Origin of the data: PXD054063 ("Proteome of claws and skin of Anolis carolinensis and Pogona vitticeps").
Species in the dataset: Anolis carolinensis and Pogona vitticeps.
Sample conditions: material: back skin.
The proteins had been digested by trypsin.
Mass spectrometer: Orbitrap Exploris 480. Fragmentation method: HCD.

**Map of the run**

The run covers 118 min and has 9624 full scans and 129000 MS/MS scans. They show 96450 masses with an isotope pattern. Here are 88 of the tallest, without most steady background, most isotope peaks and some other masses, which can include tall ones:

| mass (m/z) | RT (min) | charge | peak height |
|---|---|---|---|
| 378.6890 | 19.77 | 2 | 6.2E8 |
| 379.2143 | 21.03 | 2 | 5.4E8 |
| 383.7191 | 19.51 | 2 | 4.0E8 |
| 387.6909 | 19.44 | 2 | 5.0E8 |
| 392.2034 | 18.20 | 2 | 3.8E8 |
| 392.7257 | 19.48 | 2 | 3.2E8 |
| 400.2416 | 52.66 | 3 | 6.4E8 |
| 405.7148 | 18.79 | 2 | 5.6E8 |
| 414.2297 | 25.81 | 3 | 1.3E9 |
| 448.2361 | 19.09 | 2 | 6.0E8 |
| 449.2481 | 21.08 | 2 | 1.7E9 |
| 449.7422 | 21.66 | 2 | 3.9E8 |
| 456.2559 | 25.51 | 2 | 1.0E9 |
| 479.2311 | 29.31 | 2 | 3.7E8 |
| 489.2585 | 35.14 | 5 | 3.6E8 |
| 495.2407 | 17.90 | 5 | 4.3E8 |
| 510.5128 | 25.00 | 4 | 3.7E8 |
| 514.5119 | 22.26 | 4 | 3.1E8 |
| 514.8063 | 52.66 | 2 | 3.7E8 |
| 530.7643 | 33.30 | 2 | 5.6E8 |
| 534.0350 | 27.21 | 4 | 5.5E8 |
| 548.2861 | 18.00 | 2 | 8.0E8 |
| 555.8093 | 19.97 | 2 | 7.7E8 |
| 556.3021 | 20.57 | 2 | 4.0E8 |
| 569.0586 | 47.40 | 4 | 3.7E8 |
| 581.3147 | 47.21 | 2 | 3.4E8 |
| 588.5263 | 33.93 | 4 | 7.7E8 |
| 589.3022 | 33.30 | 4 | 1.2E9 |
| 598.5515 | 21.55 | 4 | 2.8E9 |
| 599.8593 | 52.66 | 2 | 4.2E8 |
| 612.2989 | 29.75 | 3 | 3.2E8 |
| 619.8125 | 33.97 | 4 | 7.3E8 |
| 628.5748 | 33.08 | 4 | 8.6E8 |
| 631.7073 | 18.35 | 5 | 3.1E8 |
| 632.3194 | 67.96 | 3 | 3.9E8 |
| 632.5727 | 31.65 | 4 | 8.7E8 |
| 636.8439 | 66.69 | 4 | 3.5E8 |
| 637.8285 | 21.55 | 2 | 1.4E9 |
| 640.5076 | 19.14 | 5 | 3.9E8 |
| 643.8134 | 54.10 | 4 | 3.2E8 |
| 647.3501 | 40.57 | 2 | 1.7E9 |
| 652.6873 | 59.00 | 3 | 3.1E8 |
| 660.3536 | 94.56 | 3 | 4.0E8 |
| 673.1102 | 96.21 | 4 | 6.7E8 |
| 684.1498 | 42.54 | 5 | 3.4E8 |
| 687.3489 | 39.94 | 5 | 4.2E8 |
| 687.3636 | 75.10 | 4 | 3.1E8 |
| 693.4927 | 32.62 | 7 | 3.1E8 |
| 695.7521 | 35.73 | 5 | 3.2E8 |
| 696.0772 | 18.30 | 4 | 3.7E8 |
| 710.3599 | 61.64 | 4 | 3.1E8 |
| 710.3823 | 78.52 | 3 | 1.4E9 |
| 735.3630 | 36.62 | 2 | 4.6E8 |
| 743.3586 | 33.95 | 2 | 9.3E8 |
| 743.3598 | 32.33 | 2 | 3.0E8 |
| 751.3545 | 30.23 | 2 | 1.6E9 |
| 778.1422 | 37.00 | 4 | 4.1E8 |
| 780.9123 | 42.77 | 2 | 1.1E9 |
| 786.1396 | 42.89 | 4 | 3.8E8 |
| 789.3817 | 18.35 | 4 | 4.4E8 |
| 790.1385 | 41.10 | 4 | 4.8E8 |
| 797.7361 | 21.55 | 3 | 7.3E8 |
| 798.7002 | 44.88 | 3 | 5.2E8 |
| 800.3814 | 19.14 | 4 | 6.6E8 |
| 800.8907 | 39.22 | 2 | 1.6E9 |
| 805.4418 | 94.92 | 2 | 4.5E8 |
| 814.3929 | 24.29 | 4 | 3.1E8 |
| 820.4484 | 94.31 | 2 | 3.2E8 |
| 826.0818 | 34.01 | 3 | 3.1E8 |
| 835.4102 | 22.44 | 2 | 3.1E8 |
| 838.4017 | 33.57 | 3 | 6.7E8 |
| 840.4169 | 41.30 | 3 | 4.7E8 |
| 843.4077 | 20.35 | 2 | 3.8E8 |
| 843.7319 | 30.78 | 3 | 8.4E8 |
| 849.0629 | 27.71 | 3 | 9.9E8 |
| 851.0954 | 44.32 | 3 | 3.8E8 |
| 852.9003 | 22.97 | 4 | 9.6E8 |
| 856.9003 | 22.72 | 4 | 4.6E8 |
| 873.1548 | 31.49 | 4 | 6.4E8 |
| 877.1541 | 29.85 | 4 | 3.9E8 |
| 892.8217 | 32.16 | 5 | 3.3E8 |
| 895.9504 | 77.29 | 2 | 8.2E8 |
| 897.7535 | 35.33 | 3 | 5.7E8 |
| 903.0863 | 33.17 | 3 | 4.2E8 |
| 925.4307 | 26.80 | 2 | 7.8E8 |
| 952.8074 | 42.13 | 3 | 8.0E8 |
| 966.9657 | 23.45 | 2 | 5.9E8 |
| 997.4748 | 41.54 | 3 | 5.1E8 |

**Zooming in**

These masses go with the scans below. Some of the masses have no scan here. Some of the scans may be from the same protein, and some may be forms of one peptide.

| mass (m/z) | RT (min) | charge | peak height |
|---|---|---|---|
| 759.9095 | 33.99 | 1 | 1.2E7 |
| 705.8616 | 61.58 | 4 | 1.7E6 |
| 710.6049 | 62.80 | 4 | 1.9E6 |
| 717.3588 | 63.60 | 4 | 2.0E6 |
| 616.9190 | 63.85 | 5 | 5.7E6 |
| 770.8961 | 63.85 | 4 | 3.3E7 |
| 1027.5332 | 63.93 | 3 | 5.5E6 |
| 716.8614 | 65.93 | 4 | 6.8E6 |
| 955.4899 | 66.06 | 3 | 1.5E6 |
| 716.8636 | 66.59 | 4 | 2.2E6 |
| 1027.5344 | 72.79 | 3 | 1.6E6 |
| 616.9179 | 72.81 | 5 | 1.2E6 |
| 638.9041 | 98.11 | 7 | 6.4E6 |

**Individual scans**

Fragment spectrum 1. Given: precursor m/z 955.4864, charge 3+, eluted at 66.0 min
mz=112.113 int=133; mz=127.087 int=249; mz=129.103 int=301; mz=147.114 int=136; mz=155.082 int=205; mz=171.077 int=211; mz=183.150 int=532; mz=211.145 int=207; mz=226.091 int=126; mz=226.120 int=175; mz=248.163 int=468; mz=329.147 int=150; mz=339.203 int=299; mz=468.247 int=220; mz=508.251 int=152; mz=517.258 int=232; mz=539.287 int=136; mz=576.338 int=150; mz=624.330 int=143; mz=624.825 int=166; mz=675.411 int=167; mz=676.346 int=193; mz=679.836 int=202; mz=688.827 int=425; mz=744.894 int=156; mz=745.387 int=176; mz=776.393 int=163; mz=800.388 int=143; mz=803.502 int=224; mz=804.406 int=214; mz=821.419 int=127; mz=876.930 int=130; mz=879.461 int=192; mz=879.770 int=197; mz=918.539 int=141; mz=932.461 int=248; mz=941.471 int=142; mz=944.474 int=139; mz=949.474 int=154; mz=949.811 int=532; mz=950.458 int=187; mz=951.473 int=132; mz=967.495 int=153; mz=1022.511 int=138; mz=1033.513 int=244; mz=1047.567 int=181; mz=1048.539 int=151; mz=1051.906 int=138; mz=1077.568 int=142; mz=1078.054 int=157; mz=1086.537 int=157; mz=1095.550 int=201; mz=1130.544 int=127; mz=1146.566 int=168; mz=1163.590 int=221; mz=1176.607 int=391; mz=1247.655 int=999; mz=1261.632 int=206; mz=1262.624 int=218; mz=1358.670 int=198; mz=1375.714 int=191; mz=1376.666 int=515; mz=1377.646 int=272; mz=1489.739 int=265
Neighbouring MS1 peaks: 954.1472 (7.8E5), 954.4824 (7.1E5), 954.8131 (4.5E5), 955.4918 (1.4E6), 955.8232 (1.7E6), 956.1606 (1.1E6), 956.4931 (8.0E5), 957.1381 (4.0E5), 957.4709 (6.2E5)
Sequence: (+26)-ALQEAHQQTLDDLQAEEDKVNTLTK (85%)
Matched peaks: 129.10 -> y1-H2O, 147.11 -> y1, 183.15 -> a2, 211.15 -> b2, 248.16 -> y2, 329.15 -> int QEA, 339.20 -> b3, 468.25 -> b4, 508.25 -> b9-H2O++, 517.26 -> b9++, 539.29 -> b5, 576.34 -> y5, 624.33 -> y11++, 675.41 -> y6, 676.35 -> b6, 679.84 -> y12-NH3++, 688.83 -> b12++, 744.89 -> y13++, 800.39 -> b14-H2O++, 803.50 -> y7, 804.41 -> b7, 918.54 -> y8, 932.46 -> b8, 949.47 -> prec-H2O+++, 949.81 -> prec-NH3+++, 1022.51 -> y18-NH3++, 1033.51 -> b9, 1047.57 -> y9, 1086.54 -> y19-NH3++, 1163.59 -> y20++, 1176.61 -> y10, 1247.66 -> y11, 1261.63 -> b11, 1358.67 -> y12-NH3, 1375.71 -> y12, 1376.67 -> b12, 1489.74 -> b13

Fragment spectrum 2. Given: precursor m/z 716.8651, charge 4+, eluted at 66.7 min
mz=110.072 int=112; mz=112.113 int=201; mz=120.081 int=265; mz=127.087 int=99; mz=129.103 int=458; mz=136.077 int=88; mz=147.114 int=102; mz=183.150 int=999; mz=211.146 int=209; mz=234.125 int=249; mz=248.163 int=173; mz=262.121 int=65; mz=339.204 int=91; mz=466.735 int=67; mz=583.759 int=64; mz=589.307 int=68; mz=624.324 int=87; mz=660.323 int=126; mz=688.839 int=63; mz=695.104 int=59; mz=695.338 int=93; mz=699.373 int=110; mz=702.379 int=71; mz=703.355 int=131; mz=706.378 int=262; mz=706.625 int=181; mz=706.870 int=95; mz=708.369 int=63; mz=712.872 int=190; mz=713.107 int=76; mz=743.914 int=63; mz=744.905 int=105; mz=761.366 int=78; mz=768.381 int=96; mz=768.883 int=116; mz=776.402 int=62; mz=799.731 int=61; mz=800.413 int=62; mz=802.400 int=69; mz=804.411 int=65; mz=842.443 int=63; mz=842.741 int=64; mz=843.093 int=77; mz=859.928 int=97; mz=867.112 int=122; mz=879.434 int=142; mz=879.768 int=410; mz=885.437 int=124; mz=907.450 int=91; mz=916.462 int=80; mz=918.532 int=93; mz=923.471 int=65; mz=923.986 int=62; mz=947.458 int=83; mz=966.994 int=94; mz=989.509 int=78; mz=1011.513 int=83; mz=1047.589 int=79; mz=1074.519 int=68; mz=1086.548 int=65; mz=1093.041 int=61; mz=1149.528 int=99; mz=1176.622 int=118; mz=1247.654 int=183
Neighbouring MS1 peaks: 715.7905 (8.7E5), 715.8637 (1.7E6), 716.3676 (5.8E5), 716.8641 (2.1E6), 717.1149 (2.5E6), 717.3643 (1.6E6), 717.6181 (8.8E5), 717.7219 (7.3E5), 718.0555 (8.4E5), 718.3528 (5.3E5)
The same neutral mass as scan 1, at another charge. The peaks in common include scan 1's b7, y1, y2, y8, y10, y11, y11++ and y13++.
Sequence: (+26)-ALQEAHQQTLDDLQAEEDKVNTLTK (80%)
Matched peaks: 110.07 -> Imm-H, 129.10 -> y1-H2O, 147.11 -> y1, 183.15 -> a2, 211.15 -> b2, 248.16 -> y2, 339.20 -> b3, 466.74 -> b8++, 624.32 -> y11++, 744.91 -> y13++, 799.73 -> y21+++, 802.40 -> y14++, 804.41 -> b7, 842.74 -> y22+++, 859.93 -> y15++, 885.44 -> y23+++, 907.45 -> y16-H2O++, 916.46 -> y16++, 918.53 -> y8, 966.99 -> y17++, 1086.55 -> y19-NH3++, 1176.62 -> y10, 1247.65 -> y11

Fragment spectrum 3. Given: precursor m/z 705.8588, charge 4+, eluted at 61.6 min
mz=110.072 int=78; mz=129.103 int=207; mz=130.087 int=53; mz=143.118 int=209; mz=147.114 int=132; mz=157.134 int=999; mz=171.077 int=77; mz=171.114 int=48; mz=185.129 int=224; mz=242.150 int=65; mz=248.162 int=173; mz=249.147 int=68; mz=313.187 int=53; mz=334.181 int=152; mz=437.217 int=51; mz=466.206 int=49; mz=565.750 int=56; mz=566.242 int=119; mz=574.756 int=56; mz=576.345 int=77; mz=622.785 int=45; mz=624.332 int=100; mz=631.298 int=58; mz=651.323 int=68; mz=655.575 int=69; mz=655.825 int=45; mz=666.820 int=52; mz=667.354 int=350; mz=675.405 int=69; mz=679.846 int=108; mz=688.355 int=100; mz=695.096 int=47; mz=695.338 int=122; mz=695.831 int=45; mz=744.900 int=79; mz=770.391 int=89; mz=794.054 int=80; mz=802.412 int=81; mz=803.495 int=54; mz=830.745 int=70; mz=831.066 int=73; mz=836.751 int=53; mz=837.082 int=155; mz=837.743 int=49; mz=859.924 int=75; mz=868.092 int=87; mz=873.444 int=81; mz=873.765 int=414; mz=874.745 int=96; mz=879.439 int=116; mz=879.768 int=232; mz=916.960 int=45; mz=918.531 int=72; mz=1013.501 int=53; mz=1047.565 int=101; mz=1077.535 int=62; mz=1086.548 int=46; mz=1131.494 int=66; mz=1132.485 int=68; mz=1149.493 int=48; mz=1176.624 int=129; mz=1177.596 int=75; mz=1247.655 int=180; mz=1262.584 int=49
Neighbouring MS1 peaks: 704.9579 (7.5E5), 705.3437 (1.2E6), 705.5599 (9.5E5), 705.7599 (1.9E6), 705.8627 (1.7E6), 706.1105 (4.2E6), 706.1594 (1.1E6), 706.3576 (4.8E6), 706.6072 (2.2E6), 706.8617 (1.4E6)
Against scan 1, the neutral mass is about 44.03 Da lighter. Shared peaks include scan 1's y6, y7, y8, y9, y10, y11, y11++ and y13++. Shifted by that mass, divided by the ion's charge: scan 1's b12++ to 666.82.
Sequence: ALQEAHQQT(-h2o)LDDLQAEEDKVNTLTK (55%); else ALQE(-h2o)AHQQTLDDLQAEEDKVNTLTK (30%)
Matched peaks for the first candidate: 110.07 -> Imm-H, 129.10 -> y1-H2O, 130.09 -> y1-NH3, 147.11 -> y1, 157.13 -> a2, 185.13 -> b2, 242.15 -> int LQ, 248.16 -> y2, 313.19 -> b3, 466.21 -> int QEAH, 576.35 -> y5, 624.33 -> y11++, 666.82 -> b12++, 675.41 -> y6, 679.85 -> y12-NH3++, 688.36 -> y12++, 744.90 -> y13++, 802.41 -> y14++, 803.50 -> y7, 836.75 -> y22+++, 837.08 -> y22+++ 13C, 859.92 -> y15++, 879.44 -> y23+++, 879.77 -> y23+++ 13C, 918.53 -> y8, 1013.50 -> y18-NH3++, 1047.57 -> y9, 1077.54 -> y19-NH3++, 1176.62 -> y10, 1247.66 -> y11

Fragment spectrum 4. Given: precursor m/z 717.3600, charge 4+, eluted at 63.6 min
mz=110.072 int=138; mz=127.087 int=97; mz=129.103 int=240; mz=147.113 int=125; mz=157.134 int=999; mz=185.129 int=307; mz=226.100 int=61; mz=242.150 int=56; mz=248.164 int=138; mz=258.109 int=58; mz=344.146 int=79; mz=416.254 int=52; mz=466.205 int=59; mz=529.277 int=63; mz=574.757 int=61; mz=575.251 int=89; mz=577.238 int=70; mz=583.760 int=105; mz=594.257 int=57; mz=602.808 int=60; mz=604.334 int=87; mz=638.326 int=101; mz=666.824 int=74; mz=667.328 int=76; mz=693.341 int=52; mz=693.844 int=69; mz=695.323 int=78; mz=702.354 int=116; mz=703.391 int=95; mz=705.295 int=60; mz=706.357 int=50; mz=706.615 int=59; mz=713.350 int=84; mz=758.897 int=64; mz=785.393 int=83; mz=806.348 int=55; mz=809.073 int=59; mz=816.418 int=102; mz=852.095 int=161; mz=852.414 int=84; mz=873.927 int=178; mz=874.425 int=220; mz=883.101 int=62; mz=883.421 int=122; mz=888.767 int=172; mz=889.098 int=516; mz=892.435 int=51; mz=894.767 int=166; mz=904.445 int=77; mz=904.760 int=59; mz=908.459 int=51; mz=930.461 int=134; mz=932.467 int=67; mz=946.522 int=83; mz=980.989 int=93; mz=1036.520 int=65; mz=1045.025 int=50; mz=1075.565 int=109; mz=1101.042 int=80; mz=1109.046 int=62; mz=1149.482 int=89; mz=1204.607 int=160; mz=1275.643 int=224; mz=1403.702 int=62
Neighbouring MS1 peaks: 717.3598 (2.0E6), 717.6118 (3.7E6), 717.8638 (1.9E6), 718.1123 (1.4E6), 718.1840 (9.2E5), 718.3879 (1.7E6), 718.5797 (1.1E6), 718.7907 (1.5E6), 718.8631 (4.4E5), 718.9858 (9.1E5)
Sequence: ALQEAHQQTLDDLQAEEDKVNT(fo)LTK (80%); else ALQEAHQQTLDDLQAEEDKVNTLT(fo)K (5%)
Matched peaks for the first candidate: 110.07 -> Imm-H, 129.10 -> y1-H2O, 147.11 -> y1, 157.13 -> a2, 185.13 -> b2, 242.15 -> int LQ, 248.16 -> y2, 258.11 -> int QE, 344.15 -> int LDD, 416.25 -> y7++, 466.21 -> int QEAH, 529.28 -> y9-H2O++, 602.81 -> y10++, 604.33 -> y5, 638.33 -> y11++, 666.82 -> b12-H2O++, 667.33 -> b12-H2O++ 13C, 693.34 -> y12-H2O++, 693.84 -> y12-NH3++, 702.35 -> y12++, 703.39 -> y6, 758.90 -> y13++, 785.39 -> y20+++, 809.07 -> y21+++, 816.42 -> y14++, 852.10 -> y22+++, 873.93 -> y15++, 874.43 -> y15++ 13C, 894.77 -> y23+++, 930.46 -> y16++, 932.47 -> y24+++, 946.52 -> y8, 980.99 -> y17++, 1036.52 -> y18-NH3++, 1045.03 -> y18++, 1075.57 -> y9, 1109.05 -> y19++, 1204.61 -> y10, 1275.64 -> y11, 1403.70 -> y12

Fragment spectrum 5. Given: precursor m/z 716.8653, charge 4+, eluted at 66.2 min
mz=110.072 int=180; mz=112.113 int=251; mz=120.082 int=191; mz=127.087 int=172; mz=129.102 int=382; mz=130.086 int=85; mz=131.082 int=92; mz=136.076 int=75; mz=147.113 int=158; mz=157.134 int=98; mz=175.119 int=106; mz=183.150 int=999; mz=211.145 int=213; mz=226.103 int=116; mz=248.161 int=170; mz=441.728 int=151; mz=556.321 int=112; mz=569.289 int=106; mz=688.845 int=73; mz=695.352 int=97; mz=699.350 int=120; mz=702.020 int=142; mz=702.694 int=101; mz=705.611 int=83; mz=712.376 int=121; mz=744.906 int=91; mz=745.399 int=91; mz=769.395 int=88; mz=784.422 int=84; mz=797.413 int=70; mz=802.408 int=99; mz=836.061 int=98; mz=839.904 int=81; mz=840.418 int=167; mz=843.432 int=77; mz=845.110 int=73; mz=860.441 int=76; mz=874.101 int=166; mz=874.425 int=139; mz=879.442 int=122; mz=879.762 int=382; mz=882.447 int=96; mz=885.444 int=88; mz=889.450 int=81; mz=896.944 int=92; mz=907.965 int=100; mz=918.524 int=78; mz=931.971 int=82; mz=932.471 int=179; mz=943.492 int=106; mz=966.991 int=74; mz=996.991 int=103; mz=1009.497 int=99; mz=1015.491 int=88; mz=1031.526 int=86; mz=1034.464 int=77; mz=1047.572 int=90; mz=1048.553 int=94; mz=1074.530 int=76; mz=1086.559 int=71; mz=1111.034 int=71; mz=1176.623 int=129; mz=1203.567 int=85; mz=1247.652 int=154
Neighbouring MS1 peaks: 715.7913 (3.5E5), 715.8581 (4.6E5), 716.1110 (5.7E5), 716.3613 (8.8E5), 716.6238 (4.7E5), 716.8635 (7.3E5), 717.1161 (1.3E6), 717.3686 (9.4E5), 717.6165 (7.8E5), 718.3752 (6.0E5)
Sequence: (+26)-ALQEAHQQTLDDLQAEEDKVNTLTK (35%)
Matched peaks: 110.07 -> Imm-H, 129.10 -> y1-H2O, 130.09 -> y1-NH3, 147.11 -> y1, 183.15 -> a2, 211.15 -> b2, 248.16 -> y2, 744.91 -> y13++, 802.41 -> y14++, 885.44 -> y23+++, 907.97 -> y16-NH3++, 918.52 -> y8, 932.47 -> b8, 966.99 -> y17++, 1015.49 -> b9-H2O, 1047.57 -> y9, 1176.62 -> y10, 1247.65 -> y11

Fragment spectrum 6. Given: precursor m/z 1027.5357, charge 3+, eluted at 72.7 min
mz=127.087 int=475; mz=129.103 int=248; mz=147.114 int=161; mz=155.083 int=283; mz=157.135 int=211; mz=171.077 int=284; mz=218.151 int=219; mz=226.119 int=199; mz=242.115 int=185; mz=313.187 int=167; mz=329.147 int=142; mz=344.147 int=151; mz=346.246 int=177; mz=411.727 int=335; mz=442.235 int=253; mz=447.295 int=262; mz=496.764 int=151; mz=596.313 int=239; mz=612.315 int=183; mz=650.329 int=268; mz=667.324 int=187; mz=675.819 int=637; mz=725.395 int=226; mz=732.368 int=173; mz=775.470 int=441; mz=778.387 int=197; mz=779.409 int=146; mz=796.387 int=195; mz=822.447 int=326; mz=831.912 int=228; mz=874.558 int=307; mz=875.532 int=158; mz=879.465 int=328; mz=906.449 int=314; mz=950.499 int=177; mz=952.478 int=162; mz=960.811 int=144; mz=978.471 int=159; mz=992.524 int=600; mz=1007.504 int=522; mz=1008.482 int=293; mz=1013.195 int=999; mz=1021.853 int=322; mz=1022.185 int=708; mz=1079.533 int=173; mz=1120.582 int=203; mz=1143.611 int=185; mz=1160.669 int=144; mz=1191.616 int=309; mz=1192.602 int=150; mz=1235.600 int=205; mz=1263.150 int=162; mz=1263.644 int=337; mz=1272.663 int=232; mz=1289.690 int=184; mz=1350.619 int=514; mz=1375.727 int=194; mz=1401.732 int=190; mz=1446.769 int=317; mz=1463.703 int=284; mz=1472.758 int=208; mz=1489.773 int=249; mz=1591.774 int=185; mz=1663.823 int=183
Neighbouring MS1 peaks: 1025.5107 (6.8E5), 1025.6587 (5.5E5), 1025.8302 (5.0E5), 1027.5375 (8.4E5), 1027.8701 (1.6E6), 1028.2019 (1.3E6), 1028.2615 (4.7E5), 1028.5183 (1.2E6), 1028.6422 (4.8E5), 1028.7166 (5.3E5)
Sequence: ALQEAHQQTLDDLQAEEDK(carb)VNTLTKAK (85%)
Matched peaks: 129.10 -> y1-H2O, 147.11 -> y1, 157.14 -> a2, 218.15 -> y2, 313.19 -> b3, 329.15 -> int QEA, 344.15 -> int LDD, 346.25 -> y3, 442.24 -> b4, 447.30 -> y4, 650.33 -> b6, 675.82 -> b12++, 732.37 -> b13++, 775.47 -> y7, 778.39 -> b7, 796.39 -> b14++, 831.91 -> b15++, 906.45 -> b8, 1007.50 -> b9, 1021.85 -> prec-NH3+++, 1022.19 -> prec-NH3+++ 13C, 1079.53 -> y19-NH3++, 1120.58 -> b10, 1160.67 -> y10, 1235.60 -> b11, 1272.66 -> y11-NH3, 1289.69 -> y11, 1350.62 -> b12, 1401.73 -> y12-NH3, 1463.70 -> b13, 1472.76 -> y13-NH3, 1489.77 -> y13, 1591.77 -> b14

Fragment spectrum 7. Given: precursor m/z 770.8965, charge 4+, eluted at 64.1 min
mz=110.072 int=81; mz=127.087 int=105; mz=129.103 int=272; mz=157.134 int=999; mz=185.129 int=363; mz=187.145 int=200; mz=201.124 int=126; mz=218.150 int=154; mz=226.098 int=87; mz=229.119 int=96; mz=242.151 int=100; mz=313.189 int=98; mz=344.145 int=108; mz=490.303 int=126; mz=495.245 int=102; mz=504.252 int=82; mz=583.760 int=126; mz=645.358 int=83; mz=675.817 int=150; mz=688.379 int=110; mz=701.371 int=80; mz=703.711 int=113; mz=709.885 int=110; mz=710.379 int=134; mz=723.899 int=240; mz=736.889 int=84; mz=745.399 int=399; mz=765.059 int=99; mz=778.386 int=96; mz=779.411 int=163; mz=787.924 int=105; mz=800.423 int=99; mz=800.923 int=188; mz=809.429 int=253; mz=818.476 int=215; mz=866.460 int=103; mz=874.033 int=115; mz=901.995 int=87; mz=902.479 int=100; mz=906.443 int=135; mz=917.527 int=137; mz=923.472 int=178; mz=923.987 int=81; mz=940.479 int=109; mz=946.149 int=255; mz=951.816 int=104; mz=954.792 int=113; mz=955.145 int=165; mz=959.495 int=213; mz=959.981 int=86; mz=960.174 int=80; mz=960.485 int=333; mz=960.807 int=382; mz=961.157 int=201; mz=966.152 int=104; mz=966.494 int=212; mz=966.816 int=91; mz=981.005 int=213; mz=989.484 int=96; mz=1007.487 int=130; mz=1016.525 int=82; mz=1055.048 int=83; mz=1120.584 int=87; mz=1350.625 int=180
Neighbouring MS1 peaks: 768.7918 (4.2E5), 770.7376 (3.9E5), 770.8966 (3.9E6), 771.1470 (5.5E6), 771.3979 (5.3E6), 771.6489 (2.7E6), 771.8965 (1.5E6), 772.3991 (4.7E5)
The same neutral mass as scan 6, at another charge, but 9 min earlier. A modification may sit on another residue here, which would move the fragments between the two sites. The peaks in common include that scan's b3, b7, b8, b9, b10, b12, b12++ and y2.
Sequence: ALQEAHQQTLDDLQAEEDKVNTLTK(carb)AK (85%)
Matched peaks: 110.07 -> Imm-H, 129.10 -> y1-H2O, 157.13 -> a2, 185.13 -> b2, 201.12 -> y2-NH3, 218.15 -> y2, 229.12 -> int LD, 242.15 -> int LQ, 313.19 -> b3, 344.15 -> int LDD, 490.30 -> y4, 495.25 -> b9-H2O++, 504.25 -> b9++, 645.36 -> y11++, 675.82 -> b12++, 701.37 -> y12-NH3++, 709.89 -> y12++, 736.89 -> y13-NH3++, 745.40 -> y13++, 778.39 -> b7, 800.42 -> y14-H2O++, 800.92 -> y14-NH3++, 809.43 -> y14++, 818.48 -> y7, 906.44 -> b8, 923.47 -> y16++, 955.15 -> b25+++, 966.15 -> y25+++, 966.49 -> y25+++ 13C, 981.01 -> y17++, 989.48 -> b9-H2O, 1007.49 -> b9, 1120.58 -> b10, 1350.63 -> b12

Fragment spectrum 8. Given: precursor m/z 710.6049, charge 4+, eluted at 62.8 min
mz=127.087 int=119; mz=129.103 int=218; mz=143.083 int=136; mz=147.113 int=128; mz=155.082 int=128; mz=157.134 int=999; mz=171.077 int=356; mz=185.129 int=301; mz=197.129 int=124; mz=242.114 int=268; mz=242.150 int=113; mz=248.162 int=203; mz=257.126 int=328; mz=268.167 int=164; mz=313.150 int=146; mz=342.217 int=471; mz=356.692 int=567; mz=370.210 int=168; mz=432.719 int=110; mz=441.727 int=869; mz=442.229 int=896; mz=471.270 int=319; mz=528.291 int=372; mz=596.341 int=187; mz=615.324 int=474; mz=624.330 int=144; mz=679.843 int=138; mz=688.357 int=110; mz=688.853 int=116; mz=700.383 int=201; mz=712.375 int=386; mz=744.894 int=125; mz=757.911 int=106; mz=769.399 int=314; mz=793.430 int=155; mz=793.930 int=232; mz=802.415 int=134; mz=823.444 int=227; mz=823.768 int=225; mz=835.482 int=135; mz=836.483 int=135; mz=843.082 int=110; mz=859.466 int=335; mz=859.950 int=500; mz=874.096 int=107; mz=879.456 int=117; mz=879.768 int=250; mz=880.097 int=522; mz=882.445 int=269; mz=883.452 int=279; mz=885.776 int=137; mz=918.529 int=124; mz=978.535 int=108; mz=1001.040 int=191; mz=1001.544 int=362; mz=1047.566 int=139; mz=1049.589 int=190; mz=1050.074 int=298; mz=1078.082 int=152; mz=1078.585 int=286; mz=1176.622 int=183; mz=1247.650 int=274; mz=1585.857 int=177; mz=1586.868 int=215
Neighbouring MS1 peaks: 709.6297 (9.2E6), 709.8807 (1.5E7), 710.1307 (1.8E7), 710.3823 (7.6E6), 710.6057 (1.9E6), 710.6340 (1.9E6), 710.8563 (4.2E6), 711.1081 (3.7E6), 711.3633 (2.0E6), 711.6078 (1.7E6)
Sequence: ALQEAHQ(deam)QTLDDLQAEEDKVNTLTK (35%); else ALQEAHQQ(deam)TLDDLQAEEDKVNTLTK (35%); else ALQEAHQQTLDDLQAEEDKVNTLTK at M+1 (15%); else ALQ(deam)EAHQQTLDDLQAEEDKVNTLTK (15%)
Matched peaks for the first candidate: 129.10 -> y1-H2O, 147.11 -> y1, 157.13 -> a2, 185.13 -> b2, 248.16 -> y2, 342.22 -> int KVN, 442.23 -> b4, 615.32 -> y11-H2O++, 624.33 -> y11++, 679.84 -> y12-NH3++, 688.36 -> y12++, 688.85 -> y12++ 13C, 744.89 -> y13++, 802.42 -> y14++, 843.08 -> y22+++, 885.78 -> y23+++, 918.53 -> y8, 1047.57 -> y9, 1176.62 -> y10, 1247.65 -> y11

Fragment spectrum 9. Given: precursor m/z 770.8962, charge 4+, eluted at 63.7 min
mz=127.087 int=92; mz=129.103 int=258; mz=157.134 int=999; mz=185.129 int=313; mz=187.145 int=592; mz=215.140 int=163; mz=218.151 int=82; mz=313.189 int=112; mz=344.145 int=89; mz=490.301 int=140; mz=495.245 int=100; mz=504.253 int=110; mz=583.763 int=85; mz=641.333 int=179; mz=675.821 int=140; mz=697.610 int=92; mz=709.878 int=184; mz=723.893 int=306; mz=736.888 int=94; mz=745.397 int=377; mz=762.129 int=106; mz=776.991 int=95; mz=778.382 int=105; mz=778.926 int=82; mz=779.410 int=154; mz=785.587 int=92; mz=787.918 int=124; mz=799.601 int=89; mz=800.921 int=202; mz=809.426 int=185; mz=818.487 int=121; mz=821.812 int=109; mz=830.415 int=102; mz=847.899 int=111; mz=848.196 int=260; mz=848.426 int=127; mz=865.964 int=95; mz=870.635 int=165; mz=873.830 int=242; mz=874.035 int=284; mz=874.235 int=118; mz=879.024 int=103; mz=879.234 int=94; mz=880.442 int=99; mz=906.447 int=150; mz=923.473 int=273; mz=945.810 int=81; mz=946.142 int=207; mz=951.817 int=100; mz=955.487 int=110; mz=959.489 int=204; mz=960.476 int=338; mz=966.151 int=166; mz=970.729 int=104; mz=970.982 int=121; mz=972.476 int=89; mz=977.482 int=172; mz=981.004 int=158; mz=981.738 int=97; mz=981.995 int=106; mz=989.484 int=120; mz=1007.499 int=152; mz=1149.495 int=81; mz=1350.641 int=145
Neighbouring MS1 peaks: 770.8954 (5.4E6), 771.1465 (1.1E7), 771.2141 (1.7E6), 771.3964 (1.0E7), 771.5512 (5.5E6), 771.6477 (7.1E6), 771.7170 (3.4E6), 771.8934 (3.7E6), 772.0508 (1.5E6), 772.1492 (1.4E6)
Same precursor as scan 7 and at about the same time. Recurring here: that scan's y4, y7, y12++, y13++, y14++, y16++, y17++ and y25+++.
Sequence: ALQEAHQQTLDDLQAEEDKVNTLTK(carb)AK (85%)
Matched peaks: 129.10 -> y1-H2O, 157.13 -> a2, 185.13 -> b2, 187.15 -> int TL-CO, 215.14 -> int TL, 218.15 -> y2, 313.19 -> b3, 344.15 -> int LDD, 490.30 -> y4, 495.25 -> b9-H2O++, 504.25 -> b9++, 675.82 -> b12++, 709.88 -> y12++, 736.89 -> y13-NH3++, 745.40 -> y13++, 778.38 -> b7, 800.92 -> y14-NH3++, 809.43 -> y14++, 818.49 -> y7, 865.96 -> y15++, 880.44 -> y23+++, 906.45 -> b8, 923.47 -> y16++, 966.15 -> y25+++, 972.48 -> y17-NH3++, 981.00 -> y17++, 989.48 -> b9-H2O, 1007.50 -> b9, 1350.64 -> b12

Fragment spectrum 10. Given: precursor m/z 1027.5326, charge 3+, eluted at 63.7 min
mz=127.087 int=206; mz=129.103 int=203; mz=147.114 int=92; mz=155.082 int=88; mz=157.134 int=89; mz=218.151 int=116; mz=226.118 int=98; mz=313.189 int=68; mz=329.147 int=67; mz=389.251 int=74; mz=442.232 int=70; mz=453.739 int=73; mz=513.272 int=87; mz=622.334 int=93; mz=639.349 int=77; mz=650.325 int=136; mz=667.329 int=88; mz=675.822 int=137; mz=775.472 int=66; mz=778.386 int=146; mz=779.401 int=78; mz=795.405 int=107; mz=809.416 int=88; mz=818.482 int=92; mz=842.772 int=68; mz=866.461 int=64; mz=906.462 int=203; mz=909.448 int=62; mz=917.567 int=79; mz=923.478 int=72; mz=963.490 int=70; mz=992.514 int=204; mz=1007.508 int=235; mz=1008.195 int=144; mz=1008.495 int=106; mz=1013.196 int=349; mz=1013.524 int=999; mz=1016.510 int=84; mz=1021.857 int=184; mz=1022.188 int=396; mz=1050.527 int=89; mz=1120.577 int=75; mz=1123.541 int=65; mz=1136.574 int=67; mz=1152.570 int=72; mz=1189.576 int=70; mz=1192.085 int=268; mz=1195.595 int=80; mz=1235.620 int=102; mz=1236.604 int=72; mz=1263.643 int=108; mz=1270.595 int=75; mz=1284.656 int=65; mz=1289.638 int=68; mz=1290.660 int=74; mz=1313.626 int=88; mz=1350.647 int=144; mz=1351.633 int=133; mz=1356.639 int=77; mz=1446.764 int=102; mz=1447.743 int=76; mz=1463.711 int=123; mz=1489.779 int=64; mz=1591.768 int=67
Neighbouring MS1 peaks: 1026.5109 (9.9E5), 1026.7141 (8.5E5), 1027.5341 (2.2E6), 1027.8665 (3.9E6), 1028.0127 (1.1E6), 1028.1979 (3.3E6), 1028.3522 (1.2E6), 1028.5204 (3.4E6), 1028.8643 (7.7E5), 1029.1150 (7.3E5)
Same precursor as scan 6, but 9 min earlier. A modification may sit on another residue here, which would move the fragments between the two sites. Recurring here: scan 6's b11, b12, b12++, b13, b14, y1, y2 and y13.
Sequence: ALQEAHQQTLDDLQAEEDKVNTLTK(carb)AK (55%); else ALQEAHQQTLDDLQAEEDK(carb)VNTLTKAK (25%)
Matched peaks for the first candidate: 129.10 -> y1-H2O, 147.11 -> y1, 157.13 -> a2, 218.15 -> y2, 313.19 -> b3, 329.15 -> int QEA, 389.25 -> y3, 442.23 -> b4, 513.27 -> b5, 622.33 -> a6, 650.33 -> b6, 675.82 -> b12++, 778.39 -> b7, 809.42 -> y14++, 818.48 -> y7, 906.46 -> b8, 923.48 -> y16++, 1007.51 -> b9, 1021.86 -> prec-NH3+++, 1022.19 -> prec-NH3+++ 13C, 1120.58 -> b10, 1123.54 -> b20-NH3++, 1235.62 -> b11, 1284.66 -> y22++, 1350.65 -> b12, 1463.71 -> b13, 1489.78 -> y13, 1591.77 -> b14

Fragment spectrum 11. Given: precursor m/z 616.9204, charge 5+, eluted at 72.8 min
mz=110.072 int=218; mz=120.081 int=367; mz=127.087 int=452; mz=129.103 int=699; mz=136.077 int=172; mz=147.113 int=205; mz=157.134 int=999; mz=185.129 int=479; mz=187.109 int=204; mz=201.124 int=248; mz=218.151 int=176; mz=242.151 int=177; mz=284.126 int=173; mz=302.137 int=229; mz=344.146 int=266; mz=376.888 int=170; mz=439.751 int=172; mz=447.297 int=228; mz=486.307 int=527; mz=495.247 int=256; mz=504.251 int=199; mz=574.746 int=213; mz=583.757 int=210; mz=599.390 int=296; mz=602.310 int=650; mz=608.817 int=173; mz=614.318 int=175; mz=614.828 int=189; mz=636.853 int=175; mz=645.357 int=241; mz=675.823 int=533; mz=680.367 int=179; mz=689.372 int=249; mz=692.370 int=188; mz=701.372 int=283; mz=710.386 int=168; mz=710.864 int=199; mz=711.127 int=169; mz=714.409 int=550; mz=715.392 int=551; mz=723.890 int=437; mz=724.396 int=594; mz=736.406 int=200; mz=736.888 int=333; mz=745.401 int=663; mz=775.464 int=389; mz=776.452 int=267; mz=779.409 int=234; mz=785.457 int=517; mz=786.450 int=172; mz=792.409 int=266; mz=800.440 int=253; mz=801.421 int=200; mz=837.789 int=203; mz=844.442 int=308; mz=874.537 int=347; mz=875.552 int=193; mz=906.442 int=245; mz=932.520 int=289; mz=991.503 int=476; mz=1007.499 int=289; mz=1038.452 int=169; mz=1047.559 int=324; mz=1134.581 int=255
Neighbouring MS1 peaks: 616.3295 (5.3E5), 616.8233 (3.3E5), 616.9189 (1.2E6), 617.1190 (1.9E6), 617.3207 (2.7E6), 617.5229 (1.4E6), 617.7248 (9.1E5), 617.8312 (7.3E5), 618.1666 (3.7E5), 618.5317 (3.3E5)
Sequence: ALQEAHQQTLDDLQAEEDK(carb)VNTLTKAK (40%)
Matched peaks: 110.07 -> Imm-H, 129.10 -> y1-H2O, 147.11 -> y1, 157.13 -> a2, 185.13 -> b2, 201.12 -> y2-NH3, 218.15 -> y2, 344.15 -> int LDD, 447.30 -> y4, 504.25 -> b9++, 636.85 -> y11-NH3++, 645.36 -> y11++, 675.82 -> b12++, 701.37 -> y12-NH3++, 736.89 -> y13-NH3++, 745.40 -> y13++, 775.46 -> y7, 874.54 -> y8, 906.44 -> b8, 1007.50 -> b9

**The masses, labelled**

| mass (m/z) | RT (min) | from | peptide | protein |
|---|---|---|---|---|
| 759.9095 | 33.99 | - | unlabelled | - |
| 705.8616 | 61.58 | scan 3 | ALQEAHQQT(-h2o)LDDLQAEEDKVNTLTK (uncertain) | Myosin-4-like (A0ABM5FMB9), if the peptide is right |
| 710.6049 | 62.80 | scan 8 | ALQEAHQ(deam)QTLDDLQAEEDKVNTLTK (modification uncertain) | Myosin-4-like (A0ABM5FMB9) |
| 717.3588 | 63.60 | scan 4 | ALQEAHQQTLDDLQAEEDKVNT(fo)LTK (site uncertain) | Myosin-4-like (A0ABM5FMB9) |
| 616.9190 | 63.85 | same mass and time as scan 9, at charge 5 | ALQEAHQQTLDDLQAEEDKVNTLTK(carb)AK | Myosin-4-like (A0ABM5FMB9) |
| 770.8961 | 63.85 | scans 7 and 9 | ALQEAHQQTLDDLQAEEDKVNTLTK(carb)AK | Myosin-4-like (A0ABM5FMB9) |
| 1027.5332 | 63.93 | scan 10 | ALQEAHQQTLDDLQAEEDKVNTLTK(carb)AK (uncertain) | Myosin-4-like (A0ABM5FMB9), if the peptide is right |
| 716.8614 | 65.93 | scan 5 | (+26)-ALQEAHQQTLDDLQAEEDKVNTLTK (only a guess) | Myosin-4-like (A0ABM5FMB9), if the peptide is right |
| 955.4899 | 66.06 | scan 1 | (+26)-ALQEAHQQTLDDLQAEEDKVNTLTK | Myosin-4-like (A0ABM5FMB9) |
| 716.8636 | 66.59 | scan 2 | (+26)-ALQEAHQQTLDDLQAEEDKVNTLTK (uncertain) | Myosin-4-like (A0ABM5FMB9), if the peptide is right |
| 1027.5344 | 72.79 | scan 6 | ALQEAHQQTLDDLQAEEDK(carb)VNTLTKAK | Myosin-4-like (A0ABM5FMB9) |
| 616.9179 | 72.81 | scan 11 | ALQEAHQQTLDDLQAEEDK(carb)VNTLTKAK (only a guess) | Myosin-4-like (A0ABM5FMB9), if the peptide is right |
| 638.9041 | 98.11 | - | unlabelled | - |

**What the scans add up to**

- Scans 1, 4, 6, 7, 8 and 9: 2 peptides of Myosin-4-like (LOC110075058, A0ABM5FMB9). These scans cover residues 999-1025 of its 1936 residues. Scans 2, 3, 5, 10 and 11 may belong here too.